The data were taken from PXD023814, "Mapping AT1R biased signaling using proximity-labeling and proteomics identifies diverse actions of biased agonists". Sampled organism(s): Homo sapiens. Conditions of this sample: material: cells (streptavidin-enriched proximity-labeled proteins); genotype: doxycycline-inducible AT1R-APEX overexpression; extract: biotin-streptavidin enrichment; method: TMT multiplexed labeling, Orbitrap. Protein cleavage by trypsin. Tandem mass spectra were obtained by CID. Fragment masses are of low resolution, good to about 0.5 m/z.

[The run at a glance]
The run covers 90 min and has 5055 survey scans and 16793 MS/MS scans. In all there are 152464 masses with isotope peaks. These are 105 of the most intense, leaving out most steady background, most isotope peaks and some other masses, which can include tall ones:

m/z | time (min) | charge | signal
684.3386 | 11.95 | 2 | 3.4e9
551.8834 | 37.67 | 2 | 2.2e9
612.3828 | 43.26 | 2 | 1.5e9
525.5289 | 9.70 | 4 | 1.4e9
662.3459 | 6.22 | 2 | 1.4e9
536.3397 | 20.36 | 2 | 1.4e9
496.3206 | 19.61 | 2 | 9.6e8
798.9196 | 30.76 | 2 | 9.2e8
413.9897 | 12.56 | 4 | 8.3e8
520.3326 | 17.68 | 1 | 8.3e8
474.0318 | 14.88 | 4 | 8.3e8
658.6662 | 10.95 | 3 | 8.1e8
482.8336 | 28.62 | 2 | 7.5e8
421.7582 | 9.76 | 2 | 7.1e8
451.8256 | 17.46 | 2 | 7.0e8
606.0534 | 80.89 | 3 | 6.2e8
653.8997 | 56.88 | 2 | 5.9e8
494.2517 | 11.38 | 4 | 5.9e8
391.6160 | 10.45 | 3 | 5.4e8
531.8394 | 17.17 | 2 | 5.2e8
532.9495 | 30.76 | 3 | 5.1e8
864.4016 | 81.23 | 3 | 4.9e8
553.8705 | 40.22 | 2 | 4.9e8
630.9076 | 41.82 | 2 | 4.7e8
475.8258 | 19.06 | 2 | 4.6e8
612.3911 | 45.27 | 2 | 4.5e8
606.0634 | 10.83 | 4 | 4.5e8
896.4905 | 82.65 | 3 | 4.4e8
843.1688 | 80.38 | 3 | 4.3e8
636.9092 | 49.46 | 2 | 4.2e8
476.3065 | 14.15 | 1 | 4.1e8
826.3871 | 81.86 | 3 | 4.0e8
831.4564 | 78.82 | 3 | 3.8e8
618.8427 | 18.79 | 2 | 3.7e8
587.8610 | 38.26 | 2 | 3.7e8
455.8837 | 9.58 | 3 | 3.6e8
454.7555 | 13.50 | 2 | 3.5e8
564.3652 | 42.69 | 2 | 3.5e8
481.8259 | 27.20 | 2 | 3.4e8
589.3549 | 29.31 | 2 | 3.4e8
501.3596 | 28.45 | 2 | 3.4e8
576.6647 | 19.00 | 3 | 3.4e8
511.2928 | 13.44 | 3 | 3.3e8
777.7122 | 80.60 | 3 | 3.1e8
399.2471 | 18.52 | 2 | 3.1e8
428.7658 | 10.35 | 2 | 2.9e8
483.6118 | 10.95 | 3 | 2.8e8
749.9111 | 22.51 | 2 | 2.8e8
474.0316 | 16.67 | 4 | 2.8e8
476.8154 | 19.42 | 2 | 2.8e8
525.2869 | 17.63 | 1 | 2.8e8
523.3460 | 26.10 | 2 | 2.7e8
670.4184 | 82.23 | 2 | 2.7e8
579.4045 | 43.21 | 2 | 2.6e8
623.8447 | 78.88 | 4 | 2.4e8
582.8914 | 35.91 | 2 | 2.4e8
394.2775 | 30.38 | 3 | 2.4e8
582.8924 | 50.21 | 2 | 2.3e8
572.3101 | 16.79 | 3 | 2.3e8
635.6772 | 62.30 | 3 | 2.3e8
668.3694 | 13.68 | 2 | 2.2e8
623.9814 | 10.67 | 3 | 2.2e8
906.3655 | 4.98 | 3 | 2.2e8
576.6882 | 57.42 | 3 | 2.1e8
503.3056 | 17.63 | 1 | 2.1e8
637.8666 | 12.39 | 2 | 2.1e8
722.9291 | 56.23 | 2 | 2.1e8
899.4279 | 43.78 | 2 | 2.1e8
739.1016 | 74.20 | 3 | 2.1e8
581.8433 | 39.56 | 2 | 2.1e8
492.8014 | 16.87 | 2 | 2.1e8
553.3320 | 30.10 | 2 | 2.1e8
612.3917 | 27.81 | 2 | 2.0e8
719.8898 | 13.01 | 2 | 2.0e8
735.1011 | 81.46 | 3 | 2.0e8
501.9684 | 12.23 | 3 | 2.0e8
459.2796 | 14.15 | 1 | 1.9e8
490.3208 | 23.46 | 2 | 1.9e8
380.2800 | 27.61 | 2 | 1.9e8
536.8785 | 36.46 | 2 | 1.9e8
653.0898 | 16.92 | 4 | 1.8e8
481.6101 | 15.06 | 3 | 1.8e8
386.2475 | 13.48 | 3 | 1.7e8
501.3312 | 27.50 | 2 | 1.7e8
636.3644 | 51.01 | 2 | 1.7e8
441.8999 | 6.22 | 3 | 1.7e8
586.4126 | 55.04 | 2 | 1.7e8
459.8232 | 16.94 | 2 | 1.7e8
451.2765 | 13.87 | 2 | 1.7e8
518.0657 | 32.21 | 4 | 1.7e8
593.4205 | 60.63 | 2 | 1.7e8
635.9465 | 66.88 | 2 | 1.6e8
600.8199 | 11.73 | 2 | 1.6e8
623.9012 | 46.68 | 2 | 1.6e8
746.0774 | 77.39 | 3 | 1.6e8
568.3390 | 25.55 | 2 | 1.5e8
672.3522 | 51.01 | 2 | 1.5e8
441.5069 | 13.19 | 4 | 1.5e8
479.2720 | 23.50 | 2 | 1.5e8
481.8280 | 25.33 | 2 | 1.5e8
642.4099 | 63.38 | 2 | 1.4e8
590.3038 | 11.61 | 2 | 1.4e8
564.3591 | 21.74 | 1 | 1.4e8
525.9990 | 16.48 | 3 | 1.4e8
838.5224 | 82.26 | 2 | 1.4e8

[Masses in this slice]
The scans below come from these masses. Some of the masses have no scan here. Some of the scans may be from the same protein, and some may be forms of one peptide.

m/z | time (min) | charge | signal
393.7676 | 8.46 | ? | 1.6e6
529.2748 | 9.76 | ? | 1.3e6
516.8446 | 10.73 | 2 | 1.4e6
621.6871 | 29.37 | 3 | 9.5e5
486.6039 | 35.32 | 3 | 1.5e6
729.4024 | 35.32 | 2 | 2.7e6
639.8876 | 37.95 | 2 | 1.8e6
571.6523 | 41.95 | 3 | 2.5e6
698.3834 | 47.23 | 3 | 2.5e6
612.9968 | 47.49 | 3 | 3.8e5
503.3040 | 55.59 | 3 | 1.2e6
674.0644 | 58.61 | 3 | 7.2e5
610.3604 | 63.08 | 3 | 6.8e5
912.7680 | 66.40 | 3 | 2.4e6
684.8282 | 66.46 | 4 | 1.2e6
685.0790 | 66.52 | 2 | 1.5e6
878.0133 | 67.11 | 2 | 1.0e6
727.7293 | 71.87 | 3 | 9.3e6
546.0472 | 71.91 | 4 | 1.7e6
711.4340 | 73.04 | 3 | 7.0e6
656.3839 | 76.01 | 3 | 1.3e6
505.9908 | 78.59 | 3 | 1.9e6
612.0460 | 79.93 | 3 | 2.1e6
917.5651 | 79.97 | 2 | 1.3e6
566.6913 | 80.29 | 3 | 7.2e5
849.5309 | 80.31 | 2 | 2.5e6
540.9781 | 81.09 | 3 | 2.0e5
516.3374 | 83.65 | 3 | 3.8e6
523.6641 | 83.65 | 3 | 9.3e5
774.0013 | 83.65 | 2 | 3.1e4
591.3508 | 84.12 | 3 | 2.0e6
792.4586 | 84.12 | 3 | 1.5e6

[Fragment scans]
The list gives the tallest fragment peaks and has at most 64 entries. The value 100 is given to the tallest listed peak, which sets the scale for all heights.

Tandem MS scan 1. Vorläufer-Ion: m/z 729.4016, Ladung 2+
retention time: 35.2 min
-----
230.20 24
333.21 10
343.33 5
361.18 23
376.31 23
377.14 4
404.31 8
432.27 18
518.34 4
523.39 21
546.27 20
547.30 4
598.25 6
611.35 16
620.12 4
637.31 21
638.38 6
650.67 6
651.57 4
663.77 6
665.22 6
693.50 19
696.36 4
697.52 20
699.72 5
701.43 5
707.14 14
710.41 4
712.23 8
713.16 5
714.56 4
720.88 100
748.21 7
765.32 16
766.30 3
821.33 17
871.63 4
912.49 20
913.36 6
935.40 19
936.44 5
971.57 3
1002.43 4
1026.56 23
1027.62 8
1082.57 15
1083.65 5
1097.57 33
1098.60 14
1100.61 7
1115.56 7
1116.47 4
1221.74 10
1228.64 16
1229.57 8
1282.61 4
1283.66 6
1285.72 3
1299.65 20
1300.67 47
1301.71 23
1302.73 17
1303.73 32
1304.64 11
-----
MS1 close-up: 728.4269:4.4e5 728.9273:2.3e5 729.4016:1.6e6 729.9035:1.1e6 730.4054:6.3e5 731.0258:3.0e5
Matched peaks: 376.31 is y1, 523.39 is y2, 637.31 is y3, 765.32 is y4, 912.49 is y5, 1026.56 is y6, 1097.57 is y7, 361.18 is b1, 432.27 is b2, 546.27 is b3, 821.33 is b5, 935.40 is b6, 1082.57 is b7, 333.21 is a1, 404.31 is a2, 518.34 is a3, 377.14 is y1 isotope, 547.30 is b3 isotope, 638.38 is y3 isotope, 766.30 is y4 isotope, 913.36 is y5 isotope, 936.44 is b6 isotope, 1027.62 is y6 isotope, 1083.65 is b7 isotope, 1098.60 is y7 isotope
Best match: (tmt)-MANFQNFK(tmt), secure
From: Hypoxia-inducible factor 1-alpha inhibitor (HIF1AN, Q9NWT6)

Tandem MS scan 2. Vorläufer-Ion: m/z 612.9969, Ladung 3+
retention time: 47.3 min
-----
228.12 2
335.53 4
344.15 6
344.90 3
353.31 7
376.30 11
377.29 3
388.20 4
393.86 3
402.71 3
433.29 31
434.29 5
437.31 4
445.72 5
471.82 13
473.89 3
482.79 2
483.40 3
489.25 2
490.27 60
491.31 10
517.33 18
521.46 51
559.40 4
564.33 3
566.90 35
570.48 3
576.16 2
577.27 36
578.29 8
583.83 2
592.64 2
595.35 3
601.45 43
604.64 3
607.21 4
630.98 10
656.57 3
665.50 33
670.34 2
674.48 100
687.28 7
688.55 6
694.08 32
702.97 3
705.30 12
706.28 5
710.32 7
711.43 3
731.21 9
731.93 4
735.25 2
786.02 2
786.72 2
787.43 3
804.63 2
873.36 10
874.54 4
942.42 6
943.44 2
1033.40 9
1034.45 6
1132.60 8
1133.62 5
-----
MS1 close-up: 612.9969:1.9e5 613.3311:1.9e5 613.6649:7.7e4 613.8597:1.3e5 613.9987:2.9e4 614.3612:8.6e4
Matched peaks: 376.30 is y1, 433.29 is y2, 490.27 is y3, 577.27 is y4, 705.30 is y5, 402.71 is y6++, 482.79 is y7++, 564.33 is y8++, 710.32 is b4, 873.36 is b5, 1033.40 is b6, 517.33 is b6++, 1132.60 is b7, 566.90 is b7++, 630.98 is b8++, 674.48 is b9++, 687.28 is y5-H2O, 665.50 is b9-H2O++, 694.08 is b10-H2O++, 731.21 is b11++ or y11++, 434.29 is y2 isotope, 491.31 is y3 isotope, 578.29 is y4 isotope, 706.28 is y5 isotope, 711.43 is b4 isotope, 874.54 is b5 isotope, 1034.45 is b6 isotope, 1133.62 is b7 isotope
Best match: (tmt)-FYGLYC(cam)VQSGGK(tmt), secure
From: Phosphatidylinositol 4-phosphate 5-kinase type-1 gamma (PIP5K1C, O60331)

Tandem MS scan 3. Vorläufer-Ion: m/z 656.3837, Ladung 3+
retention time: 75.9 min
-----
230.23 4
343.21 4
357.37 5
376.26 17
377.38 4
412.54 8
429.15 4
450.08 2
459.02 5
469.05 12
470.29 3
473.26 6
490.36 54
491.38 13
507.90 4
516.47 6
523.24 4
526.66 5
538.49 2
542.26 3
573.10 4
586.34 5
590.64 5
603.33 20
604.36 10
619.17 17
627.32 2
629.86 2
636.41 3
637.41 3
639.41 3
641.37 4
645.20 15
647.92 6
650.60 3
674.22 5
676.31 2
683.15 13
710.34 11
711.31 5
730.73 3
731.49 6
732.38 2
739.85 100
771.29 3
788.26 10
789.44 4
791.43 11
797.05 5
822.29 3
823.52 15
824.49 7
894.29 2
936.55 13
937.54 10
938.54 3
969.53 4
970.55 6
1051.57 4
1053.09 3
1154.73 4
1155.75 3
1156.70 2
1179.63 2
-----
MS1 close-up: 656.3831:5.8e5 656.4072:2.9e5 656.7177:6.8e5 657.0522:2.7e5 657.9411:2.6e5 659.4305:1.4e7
Matched peaks: -
Best match: no peptide assigned

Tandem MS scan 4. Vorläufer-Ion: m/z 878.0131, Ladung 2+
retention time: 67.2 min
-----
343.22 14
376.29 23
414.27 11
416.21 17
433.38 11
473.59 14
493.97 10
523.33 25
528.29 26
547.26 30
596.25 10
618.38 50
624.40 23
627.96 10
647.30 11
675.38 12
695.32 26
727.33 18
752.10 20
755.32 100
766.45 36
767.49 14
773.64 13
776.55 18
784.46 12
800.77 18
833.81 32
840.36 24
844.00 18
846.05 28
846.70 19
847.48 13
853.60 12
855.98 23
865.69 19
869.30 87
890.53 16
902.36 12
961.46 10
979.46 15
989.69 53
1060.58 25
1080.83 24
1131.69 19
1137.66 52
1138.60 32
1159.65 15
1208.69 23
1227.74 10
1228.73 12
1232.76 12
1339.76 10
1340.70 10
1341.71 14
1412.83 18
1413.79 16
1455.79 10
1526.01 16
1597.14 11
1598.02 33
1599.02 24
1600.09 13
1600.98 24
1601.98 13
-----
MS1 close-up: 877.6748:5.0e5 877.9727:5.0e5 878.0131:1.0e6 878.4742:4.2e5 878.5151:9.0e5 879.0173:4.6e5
Matched peaks: 376.29 is y1, 523.33 is y2, 624.40 is y3, 695.32 is y4, 766.45 is y5, 433.38 is y6++, 979.46 is y7, 1227.74 is y9, 1341.71 is y10, 1412.83 is y11, 343.22 is b1, 414.27 is b2, 528.29 is b3, 675.38 is b4, 776.55 is b5, 890.53 is b6, 989.69 is b7, 1060.58 is b8, 1131.69 is b9, 1232.76 is b10, 647.30 is a4, 869.30 is precursor-H2O++, 767.49 is y5 isotope, 1413.79 is y11 isotope
Best match: (tmt)-IANFTNVAATFK(tmt), secure
From: ATP-citrate synthase (ACLY, P53396)

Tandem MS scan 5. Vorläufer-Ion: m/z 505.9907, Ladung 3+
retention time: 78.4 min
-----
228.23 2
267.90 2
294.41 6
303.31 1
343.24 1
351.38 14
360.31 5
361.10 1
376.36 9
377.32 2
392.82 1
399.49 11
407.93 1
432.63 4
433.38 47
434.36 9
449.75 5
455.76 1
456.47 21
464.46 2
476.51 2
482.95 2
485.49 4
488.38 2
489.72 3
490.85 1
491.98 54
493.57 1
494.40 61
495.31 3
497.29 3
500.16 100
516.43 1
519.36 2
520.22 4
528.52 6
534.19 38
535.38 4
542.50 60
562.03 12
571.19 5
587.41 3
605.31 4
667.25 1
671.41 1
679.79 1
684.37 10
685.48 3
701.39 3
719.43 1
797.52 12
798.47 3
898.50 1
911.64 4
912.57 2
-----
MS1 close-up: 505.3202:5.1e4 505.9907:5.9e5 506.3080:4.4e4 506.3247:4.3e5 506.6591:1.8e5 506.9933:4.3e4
Matched peaks: 376.36 is y1, 433.38 is y2, 534.19 is y3, 267.90 is y3++, 605.31 is y4, 360.31 is y5++, 684.37 is b4, 797.52 is b5, 399.49 is b5++, 911.64 is b6, 491.98 is b7++, 542.50 is b8++, 701.39 is y5-H2O, 351.38 is y5-H2O++, 562.03 is b9-H2O++, 456.47 is b6++ or b2, 500.16 is precursor-H2O+++, 377.32 is y1 isotope, 434.36 is y2 isotope, 535.38 is y3 isotope, 685.48 is b4 isotope, 798.47 is b5 isotope, 912.57 is b6 isotope
Best match: (tmt)-LLDLLNATGK(tmt), secure
From: ATP-dependent RNA helicase DDX3X (DDX3X, O00571)

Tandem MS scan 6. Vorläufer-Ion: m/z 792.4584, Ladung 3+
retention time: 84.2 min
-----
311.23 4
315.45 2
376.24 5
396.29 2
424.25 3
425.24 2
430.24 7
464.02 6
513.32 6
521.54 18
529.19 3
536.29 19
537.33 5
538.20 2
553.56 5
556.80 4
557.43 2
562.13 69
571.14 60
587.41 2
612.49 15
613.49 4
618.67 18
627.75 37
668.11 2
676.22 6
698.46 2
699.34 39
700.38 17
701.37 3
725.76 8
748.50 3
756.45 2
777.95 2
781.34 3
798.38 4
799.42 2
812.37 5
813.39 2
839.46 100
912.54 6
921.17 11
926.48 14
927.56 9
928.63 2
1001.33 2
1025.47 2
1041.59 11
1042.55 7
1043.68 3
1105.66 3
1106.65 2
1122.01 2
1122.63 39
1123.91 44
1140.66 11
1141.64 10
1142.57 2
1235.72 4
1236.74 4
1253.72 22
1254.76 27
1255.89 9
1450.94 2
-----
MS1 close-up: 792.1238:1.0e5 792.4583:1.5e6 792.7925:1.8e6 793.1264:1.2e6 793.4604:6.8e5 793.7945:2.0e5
Matched peaks: 376.24 is y1, 536.29 is y2, 699.34 is y3, 812.37 is y4, 926.48 is y5, 1025.47 is y6, 1122.63 is y7, 668.11 is y9++, 513.32 is b3, 612.49 is b4, 798.38 is b5, 1041.59 is b7, 521.54 is b7++, 1140.66 is b8, 571.14 is b8++, 1253.72 is b9, 627.75 is b9++, 839.46 is b13++, 1105.66 is y7-NH3, 562.13 is b8-H2O++ or y7++, 618.67 is y8++ or b9-H2O++, 537.33 is y2 isotope, 613.49 is b4 isotope, 700.38 is y3 isotope, 799.42 is b5 isotope, 813.39 is y4 isotope, 927.56 is y5 isotope, 1042.55 is b7 isotope, 1106.65 is y7-NH3 isotope
Best match: (tmt)-LGIVWQDVLPVNIYC(cam)K(tmt), secure
From: Centromere/kinetochore protein zw10 homolog (ZW10, O43264)

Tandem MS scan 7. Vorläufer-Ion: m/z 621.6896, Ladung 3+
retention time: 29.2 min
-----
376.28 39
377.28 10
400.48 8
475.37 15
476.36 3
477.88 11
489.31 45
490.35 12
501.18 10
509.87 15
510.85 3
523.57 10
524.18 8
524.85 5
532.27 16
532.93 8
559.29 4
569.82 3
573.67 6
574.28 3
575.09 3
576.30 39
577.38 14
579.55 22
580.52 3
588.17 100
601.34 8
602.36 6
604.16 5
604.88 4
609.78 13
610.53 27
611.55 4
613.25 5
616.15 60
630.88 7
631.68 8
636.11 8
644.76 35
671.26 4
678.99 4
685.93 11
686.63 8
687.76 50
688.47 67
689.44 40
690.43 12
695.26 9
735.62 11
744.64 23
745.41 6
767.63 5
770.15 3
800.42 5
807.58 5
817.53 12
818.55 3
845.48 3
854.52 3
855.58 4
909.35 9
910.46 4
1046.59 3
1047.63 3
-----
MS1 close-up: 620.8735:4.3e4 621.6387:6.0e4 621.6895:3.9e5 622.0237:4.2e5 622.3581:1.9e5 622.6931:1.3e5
Matched peaks: 376.28 is y1, 475.37 is y2, 576.30 is y3, 689.44 is y4, 817.53 is y5, 477.88 is y6++, 524.18 is b2, 909.35 is b6, 1046.59 is b7, 523.57 is b7++, 588.17 is b8++, 644.76 is b9++, 695.26 is b10++, 744.64 is b11++, 685.93 is b10-H2O++, 735.62 is b11-H2O++ or y11++, 377.28 is y1 isotope, 476.36 is y2 isotope, 577.38 is y3 isotope, 690.43 is y4 isotope, 818.55 is y5 isotope, 910.46 is b6 isotope
Best match: (tmt)-YMLGTNHQLTVK(tmt), secure
From: Protein DOP1B (DOP1B, Q9Y3R5)

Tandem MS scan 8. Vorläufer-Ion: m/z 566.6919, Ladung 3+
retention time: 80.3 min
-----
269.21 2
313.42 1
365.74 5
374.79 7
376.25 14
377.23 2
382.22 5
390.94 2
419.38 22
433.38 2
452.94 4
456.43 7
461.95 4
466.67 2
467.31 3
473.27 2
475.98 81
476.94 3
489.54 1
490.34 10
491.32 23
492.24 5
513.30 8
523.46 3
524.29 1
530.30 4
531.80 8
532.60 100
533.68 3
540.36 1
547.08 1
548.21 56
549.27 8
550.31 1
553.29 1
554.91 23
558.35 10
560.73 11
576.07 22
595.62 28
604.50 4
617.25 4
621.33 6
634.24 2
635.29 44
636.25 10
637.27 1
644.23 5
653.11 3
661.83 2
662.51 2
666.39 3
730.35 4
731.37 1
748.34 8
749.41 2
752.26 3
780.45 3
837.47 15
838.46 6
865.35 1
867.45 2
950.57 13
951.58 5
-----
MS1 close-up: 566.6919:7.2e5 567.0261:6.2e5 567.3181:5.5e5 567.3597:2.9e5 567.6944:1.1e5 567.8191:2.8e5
Matched peaks: 376.25 is y1, 491.32 is y2, 548.21 is y3, 635.29 is y4, 748.34 is y5, 374.79 is y5++, 456.43 is b2, 666.39 is b4, 780.45 is b5, 837.47 is b6, 419.38 is b6++, 950.57 is b7, 475.98 is b7++, 532.60 is b8++, 576.07 is b9++, 604.50 is b10++, 661.83 is b11++, 530.30 is y3-H2O, 617.25 is y4-H2O, 730.35 is y5-H2O, 595.62 is b10-H2O++, 560.73 is precursor-H2O+++, 377.23 is y1 isotope, 492.24 is y2 isotope, 549.27 is y3 isotope, 636.25 is y4 isotope, 731.37 is y5-H2O isotope, 749.41 is y5 isotope, 838.46 is b6 isotope, 951.58 is b7 isotope
Best match: (tmt)-LLPINGLLSGDK(tmt), secure
From: Epidermal growth factor receptor substrate 15-like 1 (EPS15L1, Q9UBC2)

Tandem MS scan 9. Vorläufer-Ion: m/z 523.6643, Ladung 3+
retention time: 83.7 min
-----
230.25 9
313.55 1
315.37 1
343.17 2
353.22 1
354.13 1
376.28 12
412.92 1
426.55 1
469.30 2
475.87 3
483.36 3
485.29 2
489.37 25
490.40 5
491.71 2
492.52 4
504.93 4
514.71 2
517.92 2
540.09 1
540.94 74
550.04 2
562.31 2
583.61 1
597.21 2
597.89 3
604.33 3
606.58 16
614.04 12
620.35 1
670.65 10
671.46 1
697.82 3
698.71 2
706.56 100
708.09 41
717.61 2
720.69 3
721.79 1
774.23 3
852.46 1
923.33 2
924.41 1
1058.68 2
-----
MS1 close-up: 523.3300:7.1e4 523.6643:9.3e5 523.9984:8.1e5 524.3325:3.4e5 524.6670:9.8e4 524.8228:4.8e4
Matched peaks: 376.28 is y1, 489.37 is y2, 483.36 is y6++, 614.04 is y9++, 604.33 is b4, 717.61 is b5, 517.92 is precursor-H2O+++
Best match: (tmt)-LFGGLILDIK(tmt) plus a sodium ion in place of a proton (+21.982 Da), site not determined, outside chance or (tmt)-IFGGLILDIK(tmt) with a sodium ion in place of a proton (+21.982 Da) (unlocalised), outside chance
The I/L forms fit the peaks equally well.
From: Sodium bicarbonate cotransporter 3 (SLC4A7, Q9Y6M7) (or a close relative), if the peptide is right

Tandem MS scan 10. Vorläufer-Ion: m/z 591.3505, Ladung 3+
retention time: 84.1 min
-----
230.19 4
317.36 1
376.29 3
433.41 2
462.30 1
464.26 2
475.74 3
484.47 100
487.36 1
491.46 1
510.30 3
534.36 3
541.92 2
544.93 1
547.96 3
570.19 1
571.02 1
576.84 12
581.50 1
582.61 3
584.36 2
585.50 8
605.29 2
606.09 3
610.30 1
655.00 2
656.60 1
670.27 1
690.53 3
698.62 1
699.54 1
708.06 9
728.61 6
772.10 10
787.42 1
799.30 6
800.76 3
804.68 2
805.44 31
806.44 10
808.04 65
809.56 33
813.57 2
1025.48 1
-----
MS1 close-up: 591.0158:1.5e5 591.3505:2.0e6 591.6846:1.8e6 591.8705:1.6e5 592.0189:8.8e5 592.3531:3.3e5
Matched peaks: -
Best match: none found

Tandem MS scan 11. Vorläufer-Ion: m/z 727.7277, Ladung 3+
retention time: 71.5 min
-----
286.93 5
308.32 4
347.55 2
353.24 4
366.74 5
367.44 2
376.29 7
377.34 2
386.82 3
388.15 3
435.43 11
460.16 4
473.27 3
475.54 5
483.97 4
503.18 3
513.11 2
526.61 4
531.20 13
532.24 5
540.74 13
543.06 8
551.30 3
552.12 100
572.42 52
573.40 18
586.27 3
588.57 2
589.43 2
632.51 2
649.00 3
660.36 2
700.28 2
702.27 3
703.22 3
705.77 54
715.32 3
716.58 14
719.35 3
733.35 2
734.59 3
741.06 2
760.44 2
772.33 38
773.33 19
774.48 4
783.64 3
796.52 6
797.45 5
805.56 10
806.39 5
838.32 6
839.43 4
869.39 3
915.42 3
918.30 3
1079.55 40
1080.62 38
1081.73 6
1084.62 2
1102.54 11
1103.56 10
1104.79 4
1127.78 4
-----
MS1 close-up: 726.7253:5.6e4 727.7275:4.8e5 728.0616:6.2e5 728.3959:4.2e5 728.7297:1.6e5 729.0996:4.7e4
Matched peaks: 376.29 is y1, 572.42 is y3, 366.74 is y4++, 1102.54 is y7, 552.12 is y7++, 705.77 is y10++, 586.27 is b3, 772.33 is b4, 869.39 is b5, 435.43 is b5++, 1079.55 is b7, 540.74 is b7++, 805.56 is b11++, 531.20 is b7-H2O++, 716.58 is b10-H2O++, 377.34 is y1 isotope, 573.40 is y3 isotope, 773.33 is b4 isotope
Best match: (tmt)-QNNWPPLPSWC(cam)PVK(tmt), secure
From: Secretory carrier-associated membrane protein 2 (SCAMP2, O15127)

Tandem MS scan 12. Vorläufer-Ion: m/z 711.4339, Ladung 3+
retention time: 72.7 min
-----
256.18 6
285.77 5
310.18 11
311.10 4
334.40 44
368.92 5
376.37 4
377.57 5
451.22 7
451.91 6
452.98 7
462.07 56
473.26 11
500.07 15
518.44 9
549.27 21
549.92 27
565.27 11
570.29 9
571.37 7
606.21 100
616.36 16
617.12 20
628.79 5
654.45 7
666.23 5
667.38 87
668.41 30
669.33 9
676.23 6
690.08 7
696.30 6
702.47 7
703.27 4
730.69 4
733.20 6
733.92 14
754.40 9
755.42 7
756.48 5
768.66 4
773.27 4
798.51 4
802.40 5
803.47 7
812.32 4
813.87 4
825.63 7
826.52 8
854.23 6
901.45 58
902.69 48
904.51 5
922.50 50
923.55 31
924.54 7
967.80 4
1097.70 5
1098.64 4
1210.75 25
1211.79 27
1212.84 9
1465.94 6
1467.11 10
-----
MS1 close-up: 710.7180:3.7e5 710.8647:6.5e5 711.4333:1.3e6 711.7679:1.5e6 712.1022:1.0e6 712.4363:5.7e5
Matched peaks: 376.37 is y1, 473.26 is y2, 570.29 is y3, 285.77 is y3++, 667.38 is y4, 334.40 is y4++, 754.40 is y5, 922.50 is y7, 462.07 is y7++, 518.44 is y8++, 616.36 is y10++, 802.40 is b6, 500.07 is b8++, 1097.70 is b9, 1210.75 is b10, 606.21 is b10++, 654.45 is b11++, 690.08 is b12++, 1465.94 is b13, 733.92 is b13++, 904.51 is y7-H2O, 549.27 is a3 or b9++, 901.45 is b7 or y16++, 668.41 is y4 isotope, 923.55 is y7 isotope
Best match: (tmt)-TVFPGAVPVLPASPPPK(tmt), secure
From: Epidermal growth factor receptor substrate 15-like 1 (EPS15L1, Q9UBC2)

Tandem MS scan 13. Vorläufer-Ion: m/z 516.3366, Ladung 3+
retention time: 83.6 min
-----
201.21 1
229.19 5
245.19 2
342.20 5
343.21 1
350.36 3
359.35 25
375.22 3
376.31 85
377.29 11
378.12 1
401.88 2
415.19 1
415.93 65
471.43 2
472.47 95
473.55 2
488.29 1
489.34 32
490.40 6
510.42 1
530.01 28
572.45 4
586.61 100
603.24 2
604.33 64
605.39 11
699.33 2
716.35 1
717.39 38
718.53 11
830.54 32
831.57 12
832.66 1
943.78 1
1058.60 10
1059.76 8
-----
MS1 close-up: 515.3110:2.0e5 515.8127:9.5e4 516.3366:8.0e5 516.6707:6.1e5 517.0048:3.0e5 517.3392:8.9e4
Matched peaks: 376.31 is y1, 489.34 is y2, 1058.60 is b8, 530.01 is b8++, 586.61 is b9++, 359.35 is b5++ or y4++, 415.93 is y5++ or b6++, 472.47 is y6++ or b7++, 604.33 is y3 or b4, 717.39 is y4 or b5, 830.54 is y5 or b6, 377.29 is y1 isotope, 1059.76 is b8 isotope
Best match: (tmt)-LFGGLILDIK(tmt), probable or (tmt)-IFGGLILDIK(tmt), outside chance
The I/L forms fit the peaks equally well.
From: Sodium bicarbonate cotransporter 3 (SLC4A7, Q9Y6M7) (or a close relative)

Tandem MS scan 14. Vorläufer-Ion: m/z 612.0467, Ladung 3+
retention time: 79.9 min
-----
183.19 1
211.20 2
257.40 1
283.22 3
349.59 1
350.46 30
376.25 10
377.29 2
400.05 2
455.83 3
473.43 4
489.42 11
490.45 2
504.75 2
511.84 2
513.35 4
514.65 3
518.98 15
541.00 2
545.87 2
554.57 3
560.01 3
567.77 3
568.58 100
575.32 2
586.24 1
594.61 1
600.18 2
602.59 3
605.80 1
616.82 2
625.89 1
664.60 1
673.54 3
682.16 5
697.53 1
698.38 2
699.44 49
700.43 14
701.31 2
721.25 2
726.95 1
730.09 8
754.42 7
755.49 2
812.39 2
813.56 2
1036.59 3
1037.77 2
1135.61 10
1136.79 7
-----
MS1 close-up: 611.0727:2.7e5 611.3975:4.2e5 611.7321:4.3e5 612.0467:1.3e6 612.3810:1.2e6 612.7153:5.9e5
Matched peaks: 376.25 is y1, 489.42 is y2, 699.44 is y4, 350.46 is y4++, 541.00 is y8++, 754.42 is b4, 1036.59 is b7, 518.98 is b7++, 1135.61 is b8, 568.58 is b8++, 673.54 is b10++, 490.45 is y2 isotope, 700.43 is y4 isotope, 755.49 is b4 isotope, 1037.77 is b7 isotope, 1136.79 is b8 isotope
Best match: (tmt)-FTYLPANVPIIK(tmt), secure
From: Nuclear factor of activated T-cells, cytoplasmic 1 (NFATC1, O95644)

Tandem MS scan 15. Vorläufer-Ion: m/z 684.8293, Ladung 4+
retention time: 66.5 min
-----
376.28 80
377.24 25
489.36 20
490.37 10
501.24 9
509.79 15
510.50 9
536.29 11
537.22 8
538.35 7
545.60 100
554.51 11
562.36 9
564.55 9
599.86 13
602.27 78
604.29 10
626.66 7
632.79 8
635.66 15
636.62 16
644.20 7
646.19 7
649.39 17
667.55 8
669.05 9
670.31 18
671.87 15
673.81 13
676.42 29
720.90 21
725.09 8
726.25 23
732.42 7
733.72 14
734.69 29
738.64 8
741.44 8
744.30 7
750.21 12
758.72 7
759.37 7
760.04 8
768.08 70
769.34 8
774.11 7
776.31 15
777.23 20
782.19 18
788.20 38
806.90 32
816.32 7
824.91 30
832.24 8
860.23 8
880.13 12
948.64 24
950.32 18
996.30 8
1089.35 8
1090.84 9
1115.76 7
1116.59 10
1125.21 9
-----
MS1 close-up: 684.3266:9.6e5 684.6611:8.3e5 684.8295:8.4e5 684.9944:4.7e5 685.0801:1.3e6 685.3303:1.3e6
Matched peaks: 376.28 is y1, 489.36 is y2, 604.29 is y3, 554.51 is y8++, 768.08 is y11++, 860.23 is y13++, 1125.21 is y18++, 646.19 is b4, 832.24 is b6, 733.72 is b11++, 880.13 is b13++, 725.09 is b11-H2O++, 377.24 is y1 isotope
Best match: (tmt)-EESAADWALYTYEDGSDDLK(tmt), secure
From: Drebrin (DBN1, Q16643)

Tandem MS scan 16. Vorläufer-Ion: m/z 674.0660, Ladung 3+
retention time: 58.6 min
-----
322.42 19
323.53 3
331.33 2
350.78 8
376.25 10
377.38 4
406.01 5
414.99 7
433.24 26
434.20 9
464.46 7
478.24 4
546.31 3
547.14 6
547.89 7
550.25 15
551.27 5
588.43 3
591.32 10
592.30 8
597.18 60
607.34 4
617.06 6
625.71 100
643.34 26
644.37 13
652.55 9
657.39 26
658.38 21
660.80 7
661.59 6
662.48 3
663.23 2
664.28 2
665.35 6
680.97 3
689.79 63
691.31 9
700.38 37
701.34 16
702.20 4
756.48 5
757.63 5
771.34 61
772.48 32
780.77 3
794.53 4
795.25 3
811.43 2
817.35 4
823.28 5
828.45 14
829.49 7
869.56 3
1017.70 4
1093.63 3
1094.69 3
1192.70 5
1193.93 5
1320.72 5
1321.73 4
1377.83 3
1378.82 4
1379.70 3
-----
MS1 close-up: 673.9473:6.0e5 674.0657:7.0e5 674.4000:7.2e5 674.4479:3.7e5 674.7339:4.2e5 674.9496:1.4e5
Matched peaks: 376.25 is y1, 433.24 is y2, 546.31 is y3, 643.34 is y4, 322.42 is y4++, 700.38 is y5, 350.78 is y5++, 828.45 is y6, 464.46 is y7++, 625.71 is y10++, 657.39 is b3, 771.34 is b4, 1093.63 is b7, 1192.70 is b8, 597.18 is b8++, 1320.72 is b9, 660.80 is b9++, 1377.83 is b10, 689.79 is b10++, 794.53 is b12++, 811.43 is y6-NH3, 434.20 is y2 isotope, 644.37 is y4 isotope, 701.34 is y5 isotope, 772.48 is b4 isotope, 829.49 is y6 isotope, 1321.73 is b9 isotope
Best match: (tmt)-QLWNPPQVQGPLGK(tmt), secure
From: Nonsense-mediated mRNA decay factor SMG7 (SMG7, Q92540)

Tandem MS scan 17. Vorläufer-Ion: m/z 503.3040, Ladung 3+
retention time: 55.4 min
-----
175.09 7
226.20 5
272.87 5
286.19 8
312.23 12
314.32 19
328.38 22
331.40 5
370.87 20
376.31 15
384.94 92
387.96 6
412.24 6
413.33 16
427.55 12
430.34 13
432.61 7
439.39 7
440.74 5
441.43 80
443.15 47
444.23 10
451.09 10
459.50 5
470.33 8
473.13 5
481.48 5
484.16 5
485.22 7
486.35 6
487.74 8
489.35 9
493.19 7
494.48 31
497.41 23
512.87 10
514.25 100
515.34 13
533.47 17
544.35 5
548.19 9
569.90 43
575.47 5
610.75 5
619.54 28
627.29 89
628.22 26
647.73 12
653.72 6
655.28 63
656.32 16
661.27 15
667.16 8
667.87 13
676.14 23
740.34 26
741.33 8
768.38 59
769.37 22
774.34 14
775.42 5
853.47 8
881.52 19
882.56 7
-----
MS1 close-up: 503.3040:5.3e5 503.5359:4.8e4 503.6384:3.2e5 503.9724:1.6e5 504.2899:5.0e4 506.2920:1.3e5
Matched peaks: 175.09 is y1, 312.23 is y2, 443.15 is y3, 514.25 is y4, 627.29 is y5, 314.32 is y5++, 740.34 is y6, 370.87 is y6++, 853.47 is y7, 427.55 is y7++, 430.34 is b2, 655.28 is b4, 768.38 is b5, 384.94 is b5++, 881.52 is b6, 441.43 is b6++, 533.47 is b8++, 667.87 is b10++, 412.24 is b2-H2O, 497.41 is precursor-H2O+++, 444.23 is y3 isotope, 515.34 is y4 isotope, 628.22 is y5 isotope, 656.32 is b4 isotope, 741.33 is y6 isotope, 769.37 is b5 isotope, 882.56 is b6 isotope
Best match: (tmt)-ISPQLLLAMHR, secure
From: Metal transporter CNNM2 (CNNM2, Q9H8M5)

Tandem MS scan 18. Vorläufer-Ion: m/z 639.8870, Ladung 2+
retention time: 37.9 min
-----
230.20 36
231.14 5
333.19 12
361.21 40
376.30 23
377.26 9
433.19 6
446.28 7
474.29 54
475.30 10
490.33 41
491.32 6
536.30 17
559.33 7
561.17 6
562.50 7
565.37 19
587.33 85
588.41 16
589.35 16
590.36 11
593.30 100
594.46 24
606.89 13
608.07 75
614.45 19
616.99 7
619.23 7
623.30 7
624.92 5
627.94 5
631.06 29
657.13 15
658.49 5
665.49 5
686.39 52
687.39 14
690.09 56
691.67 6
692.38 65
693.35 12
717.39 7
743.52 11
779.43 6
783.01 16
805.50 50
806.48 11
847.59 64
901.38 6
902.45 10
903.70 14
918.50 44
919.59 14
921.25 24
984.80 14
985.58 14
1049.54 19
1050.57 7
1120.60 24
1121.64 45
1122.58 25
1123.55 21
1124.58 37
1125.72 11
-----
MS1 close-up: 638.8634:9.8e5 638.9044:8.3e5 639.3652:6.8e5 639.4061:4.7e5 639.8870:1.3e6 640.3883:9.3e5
Matched peaks: 376.30 is y1, 536.30 is y2, 593.30 is y3, 692.38 is y4, 805.50 is y5, 918.50 is y6, 361.21 is b1, 474.29 is b2, 587.33 is b3, 686.39 is b4, 743.52 is b5, 333.19 is a1, 446.28 is a2, 559.33 is a3, 658.49 is a4, 631.06 is precursor-H2O++, 475.30 is b2 isotope, 588.41 is b3 isotope, 594.46 is y3 isotope, 687.39 is b4 isotope, 693.35 is y4 isotope, 806.48 is y5 isotope, 919.59 is y6 isotope
Best match: (tmt)-MLLVGC(cam)K(tmt), secure
From: Rho-related GTP-binding protein RhoE (RND3, P61587)

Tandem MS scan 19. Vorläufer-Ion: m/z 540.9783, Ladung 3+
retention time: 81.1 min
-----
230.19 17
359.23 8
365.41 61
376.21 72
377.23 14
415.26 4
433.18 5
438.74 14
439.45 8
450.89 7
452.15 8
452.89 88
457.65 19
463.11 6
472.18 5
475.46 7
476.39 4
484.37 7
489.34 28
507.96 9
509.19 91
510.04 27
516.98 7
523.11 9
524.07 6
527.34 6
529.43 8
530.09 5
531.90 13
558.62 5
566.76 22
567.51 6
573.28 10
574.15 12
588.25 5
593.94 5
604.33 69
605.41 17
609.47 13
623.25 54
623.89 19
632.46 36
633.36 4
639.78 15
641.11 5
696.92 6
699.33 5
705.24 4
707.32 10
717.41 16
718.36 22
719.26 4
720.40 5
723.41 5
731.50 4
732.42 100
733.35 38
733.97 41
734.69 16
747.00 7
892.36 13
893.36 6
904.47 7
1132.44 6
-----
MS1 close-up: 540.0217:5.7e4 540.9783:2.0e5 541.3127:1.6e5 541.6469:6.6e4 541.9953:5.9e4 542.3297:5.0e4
Matched peaks: 376.21 is y1, 489.34 is y2, 604.33 is y3, 717.41 is y4, 574.15 is y7++, 718.36 is b4, 904.47 is b5, 452.89 is b5++, 1132.44 is b7, 566.76 is b7++, 509.19 is b6++ or y6++, 623.25 is b8++ or y8++, 605.41 is y3 isotope, 719.26 is b4 isotope
Best match: (tmt)-M(ox)PMIWLDLK(tmt), probable or (tmt)-MPM(ox)IWLDLK(tmt), outside chance
These differ only in where the modification sits.
From: Tyrosine-protein phosphatase non-receptor type 23 (PTPN23, Q9H3S7)

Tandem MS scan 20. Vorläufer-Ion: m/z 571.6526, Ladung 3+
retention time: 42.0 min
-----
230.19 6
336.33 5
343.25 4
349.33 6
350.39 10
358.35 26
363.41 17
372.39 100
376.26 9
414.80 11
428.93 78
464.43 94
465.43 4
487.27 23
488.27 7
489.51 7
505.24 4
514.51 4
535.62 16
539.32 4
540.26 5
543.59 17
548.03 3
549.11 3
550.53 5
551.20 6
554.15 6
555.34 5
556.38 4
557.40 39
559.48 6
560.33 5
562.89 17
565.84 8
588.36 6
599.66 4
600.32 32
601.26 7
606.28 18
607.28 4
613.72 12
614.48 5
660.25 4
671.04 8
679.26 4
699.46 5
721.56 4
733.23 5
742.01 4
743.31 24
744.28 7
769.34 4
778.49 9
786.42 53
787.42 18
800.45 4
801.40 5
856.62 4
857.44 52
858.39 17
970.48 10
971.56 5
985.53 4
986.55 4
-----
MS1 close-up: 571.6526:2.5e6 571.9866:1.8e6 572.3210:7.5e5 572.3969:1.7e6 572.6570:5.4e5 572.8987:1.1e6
Matched peaks: 487.27 is y4, 600.32 is y5, 786.42 is y6, 857.44 is y7, 970.48 is y8, 358.35 is b1, 505.24 is b2, 606.28 is b3, 743.31 is b4, 372.39 is b4++, 464.43 is b6++, 557.40 is b7++, 613.72 is b8++, 671.04 is b9++, 721.56 is b10++, 588.36 is b3-H2O, 428.93 is b5++ or y7++, 565.84 is precursor-H2O+++, 601.26 is y5 isotope, 607.28 is b3 isotope, 744.28 is b4 isotope, 787.42 is y6 isotope, 858.39 is y7 isotope, 971.56 is y8 isotope
Best match: (tmt)-QFTHLAWINTPR, secure
From: Peroxiredoxin-2 (PRDX2, P32119) (or a close relative)

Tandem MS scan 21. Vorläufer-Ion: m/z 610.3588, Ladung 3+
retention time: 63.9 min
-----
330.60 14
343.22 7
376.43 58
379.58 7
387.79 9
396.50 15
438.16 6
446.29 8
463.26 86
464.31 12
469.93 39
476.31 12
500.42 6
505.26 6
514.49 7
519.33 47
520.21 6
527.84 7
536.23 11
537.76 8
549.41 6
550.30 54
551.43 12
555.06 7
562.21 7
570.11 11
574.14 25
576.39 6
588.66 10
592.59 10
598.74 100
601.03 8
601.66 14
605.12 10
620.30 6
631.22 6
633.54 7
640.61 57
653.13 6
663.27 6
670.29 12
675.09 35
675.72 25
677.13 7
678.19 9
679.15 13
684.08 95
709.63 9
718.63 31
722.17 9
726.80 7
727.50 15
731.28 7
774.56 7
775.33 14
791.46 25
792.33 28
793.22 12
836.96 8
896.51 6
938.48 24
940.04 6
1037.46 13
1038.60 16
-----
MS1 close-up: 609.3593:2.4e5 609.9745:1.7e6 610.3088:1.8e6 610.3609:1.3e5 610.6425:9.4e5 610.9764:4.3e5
Matched peaks: 376.43 is y1, 463.26 is y2, 550.30 is y3, 792.33 is y5, 1038.60 is y7, 726.80 is y11++, 476.31 is b2, 791.46 is b5, 938.48 is b6, 469.93 is b6++, 1037.46 is b7, 519.33 is b7++, 640.61 is b9++, 684.08 is b10++, 727.50 is b11++, 775.33 is y5-NH3, 675.09 is b10-H2O++, 549.41 is a3, 464.31 is y2 isotope, 551.43 is y3 isotope, 793.22 is y5 isotope
Best match: (tmt)-FVTTLFVNQSSK(tmt), secure
From: S-adenosylmethionine decarboxylase proenzyme (AMD1, P17707)

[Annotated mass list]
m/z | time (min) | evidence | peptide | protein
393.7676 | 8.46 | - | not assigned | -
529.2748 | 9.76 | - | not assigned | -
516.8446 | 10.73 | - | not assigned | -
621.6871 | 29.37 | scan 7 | (tmt)-YMLGTNHQLTVK(tmt) | DOP1B
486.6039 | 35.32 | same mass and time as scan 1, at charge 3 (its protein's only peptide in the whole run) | (tmt)-MANFQNFK(tmt) | HIF1AN (rests on one peptide)
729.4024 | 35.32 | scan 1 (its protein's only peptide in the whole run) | (tmt)-MANFQNFK(tmt) | HIF1AN (rests on one peptide)
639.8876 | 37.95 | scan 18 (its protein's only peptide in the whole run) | (tmt)-MLLVGC(cam)K(tmt) | RND3 (rests on one peptide)
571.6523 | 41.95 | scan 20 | (tmt)-QFTHLAWINTPR | PRDX2 (or a close relative)
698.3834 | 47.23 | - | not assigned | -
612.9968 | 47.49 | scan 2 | (tmt)-FYGLYC(cam)VQSGGK(tmt) | PIP5K1C
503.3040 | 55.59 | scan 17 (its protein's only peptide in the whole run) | (tmt)-ISPQLLLAMHR | CNNM2 (rests on one peptide)
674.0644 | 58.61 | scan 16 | (tmt)-QLWNPPQVQGPLGK(tmt) | SMG7
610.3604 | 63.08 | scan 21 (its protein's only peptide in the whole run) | (tmt)-FVTTLFVNQSSK(tmt) | AMD1 (rests on one peptide)
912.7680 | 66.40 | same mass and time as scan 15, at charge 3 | (tmt)-EESAADWALYTYEDGSDDLK(tmt) | DBN1
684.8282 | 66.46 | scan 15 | (tmt)-EESAADWALYTYEDGSDDLK(tmt) | DBN1
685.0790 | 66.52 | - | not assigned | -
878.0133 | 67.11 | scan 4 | (tmt)-IANFTNVAATFK(tmt) | ACLY
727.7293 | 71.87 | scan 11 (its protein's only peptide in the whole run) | (tmt)-QNNWPPLPSWC(cam)PVK(tmt) | SCAMP2 (rests on one peptide)
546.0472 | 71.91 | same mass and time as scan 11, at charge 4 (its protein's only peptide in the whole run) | (tmt)-QNNWPPLPSWC(cam)PVK(tmt) | SCAMP2 (rests on one peptide)
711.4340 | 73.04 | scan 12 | (tmt)-TVFPGAVPVLPASPPPK(tmt) | EPS15L1
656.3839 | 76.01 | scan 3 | not assigned | -
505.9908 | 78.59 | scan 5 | (tmt)-LLDLLNATGK(tmt) | DDX3X
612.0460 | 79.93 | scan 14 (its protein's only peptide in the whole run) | (tmt)-FTYLPANVPIIK(tmt) | NFATC1 (rests on one peptide)
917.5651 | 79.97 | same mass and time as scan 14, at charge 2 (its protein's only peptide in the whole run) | (tmt)-FTYLPANVPIIK(tmt) | NFATC1 (rests on one peptide)
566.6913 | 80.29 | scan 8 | (tmt)-LLPINGLLSGDK(tmt) | EPS15L1
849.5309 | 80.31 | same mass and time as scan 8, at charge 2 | (tmt)-LLPINGLLSGDK(tmt) | EPS15L1
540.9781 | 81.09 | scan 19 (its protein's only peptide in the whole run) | (tmt)-M(ox)PMIWLDLK(tmt) (site uncertain) | PTPN23 (rests on one peptide)
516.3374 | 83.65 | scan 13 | (tmt)-LFGGLILDIK(tmt) | SLC4A7 (or a close relative)
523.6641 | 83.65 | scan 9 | (tmt)-LFGGLILDIK(tmt) + a sodium ion in place of a proton (+21.982 Da) (site open) (only a guess) | SLC4A7 (or a close relative), if the peptide is right
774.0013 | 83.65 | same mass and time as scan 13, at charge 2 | (tmt)-LFGGLILDIK(tmt) | SLC4A7 (or a close relative)
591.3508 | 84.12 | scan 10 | not assigned | -
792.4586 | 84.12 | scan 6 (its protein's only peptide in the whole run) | (tmt)-LGIVWQDVLPVNIYC(cam)K(tmt) | ZW10 (rests on one peptide)

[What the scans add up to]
- Scans 8 and 12: 2 peptides of Epidermal growth factor receptor substrate 15-like 1 (EPS15L1, Q9UBC2). These scans cover residues 138-149 and 217-233 of its 864 residues.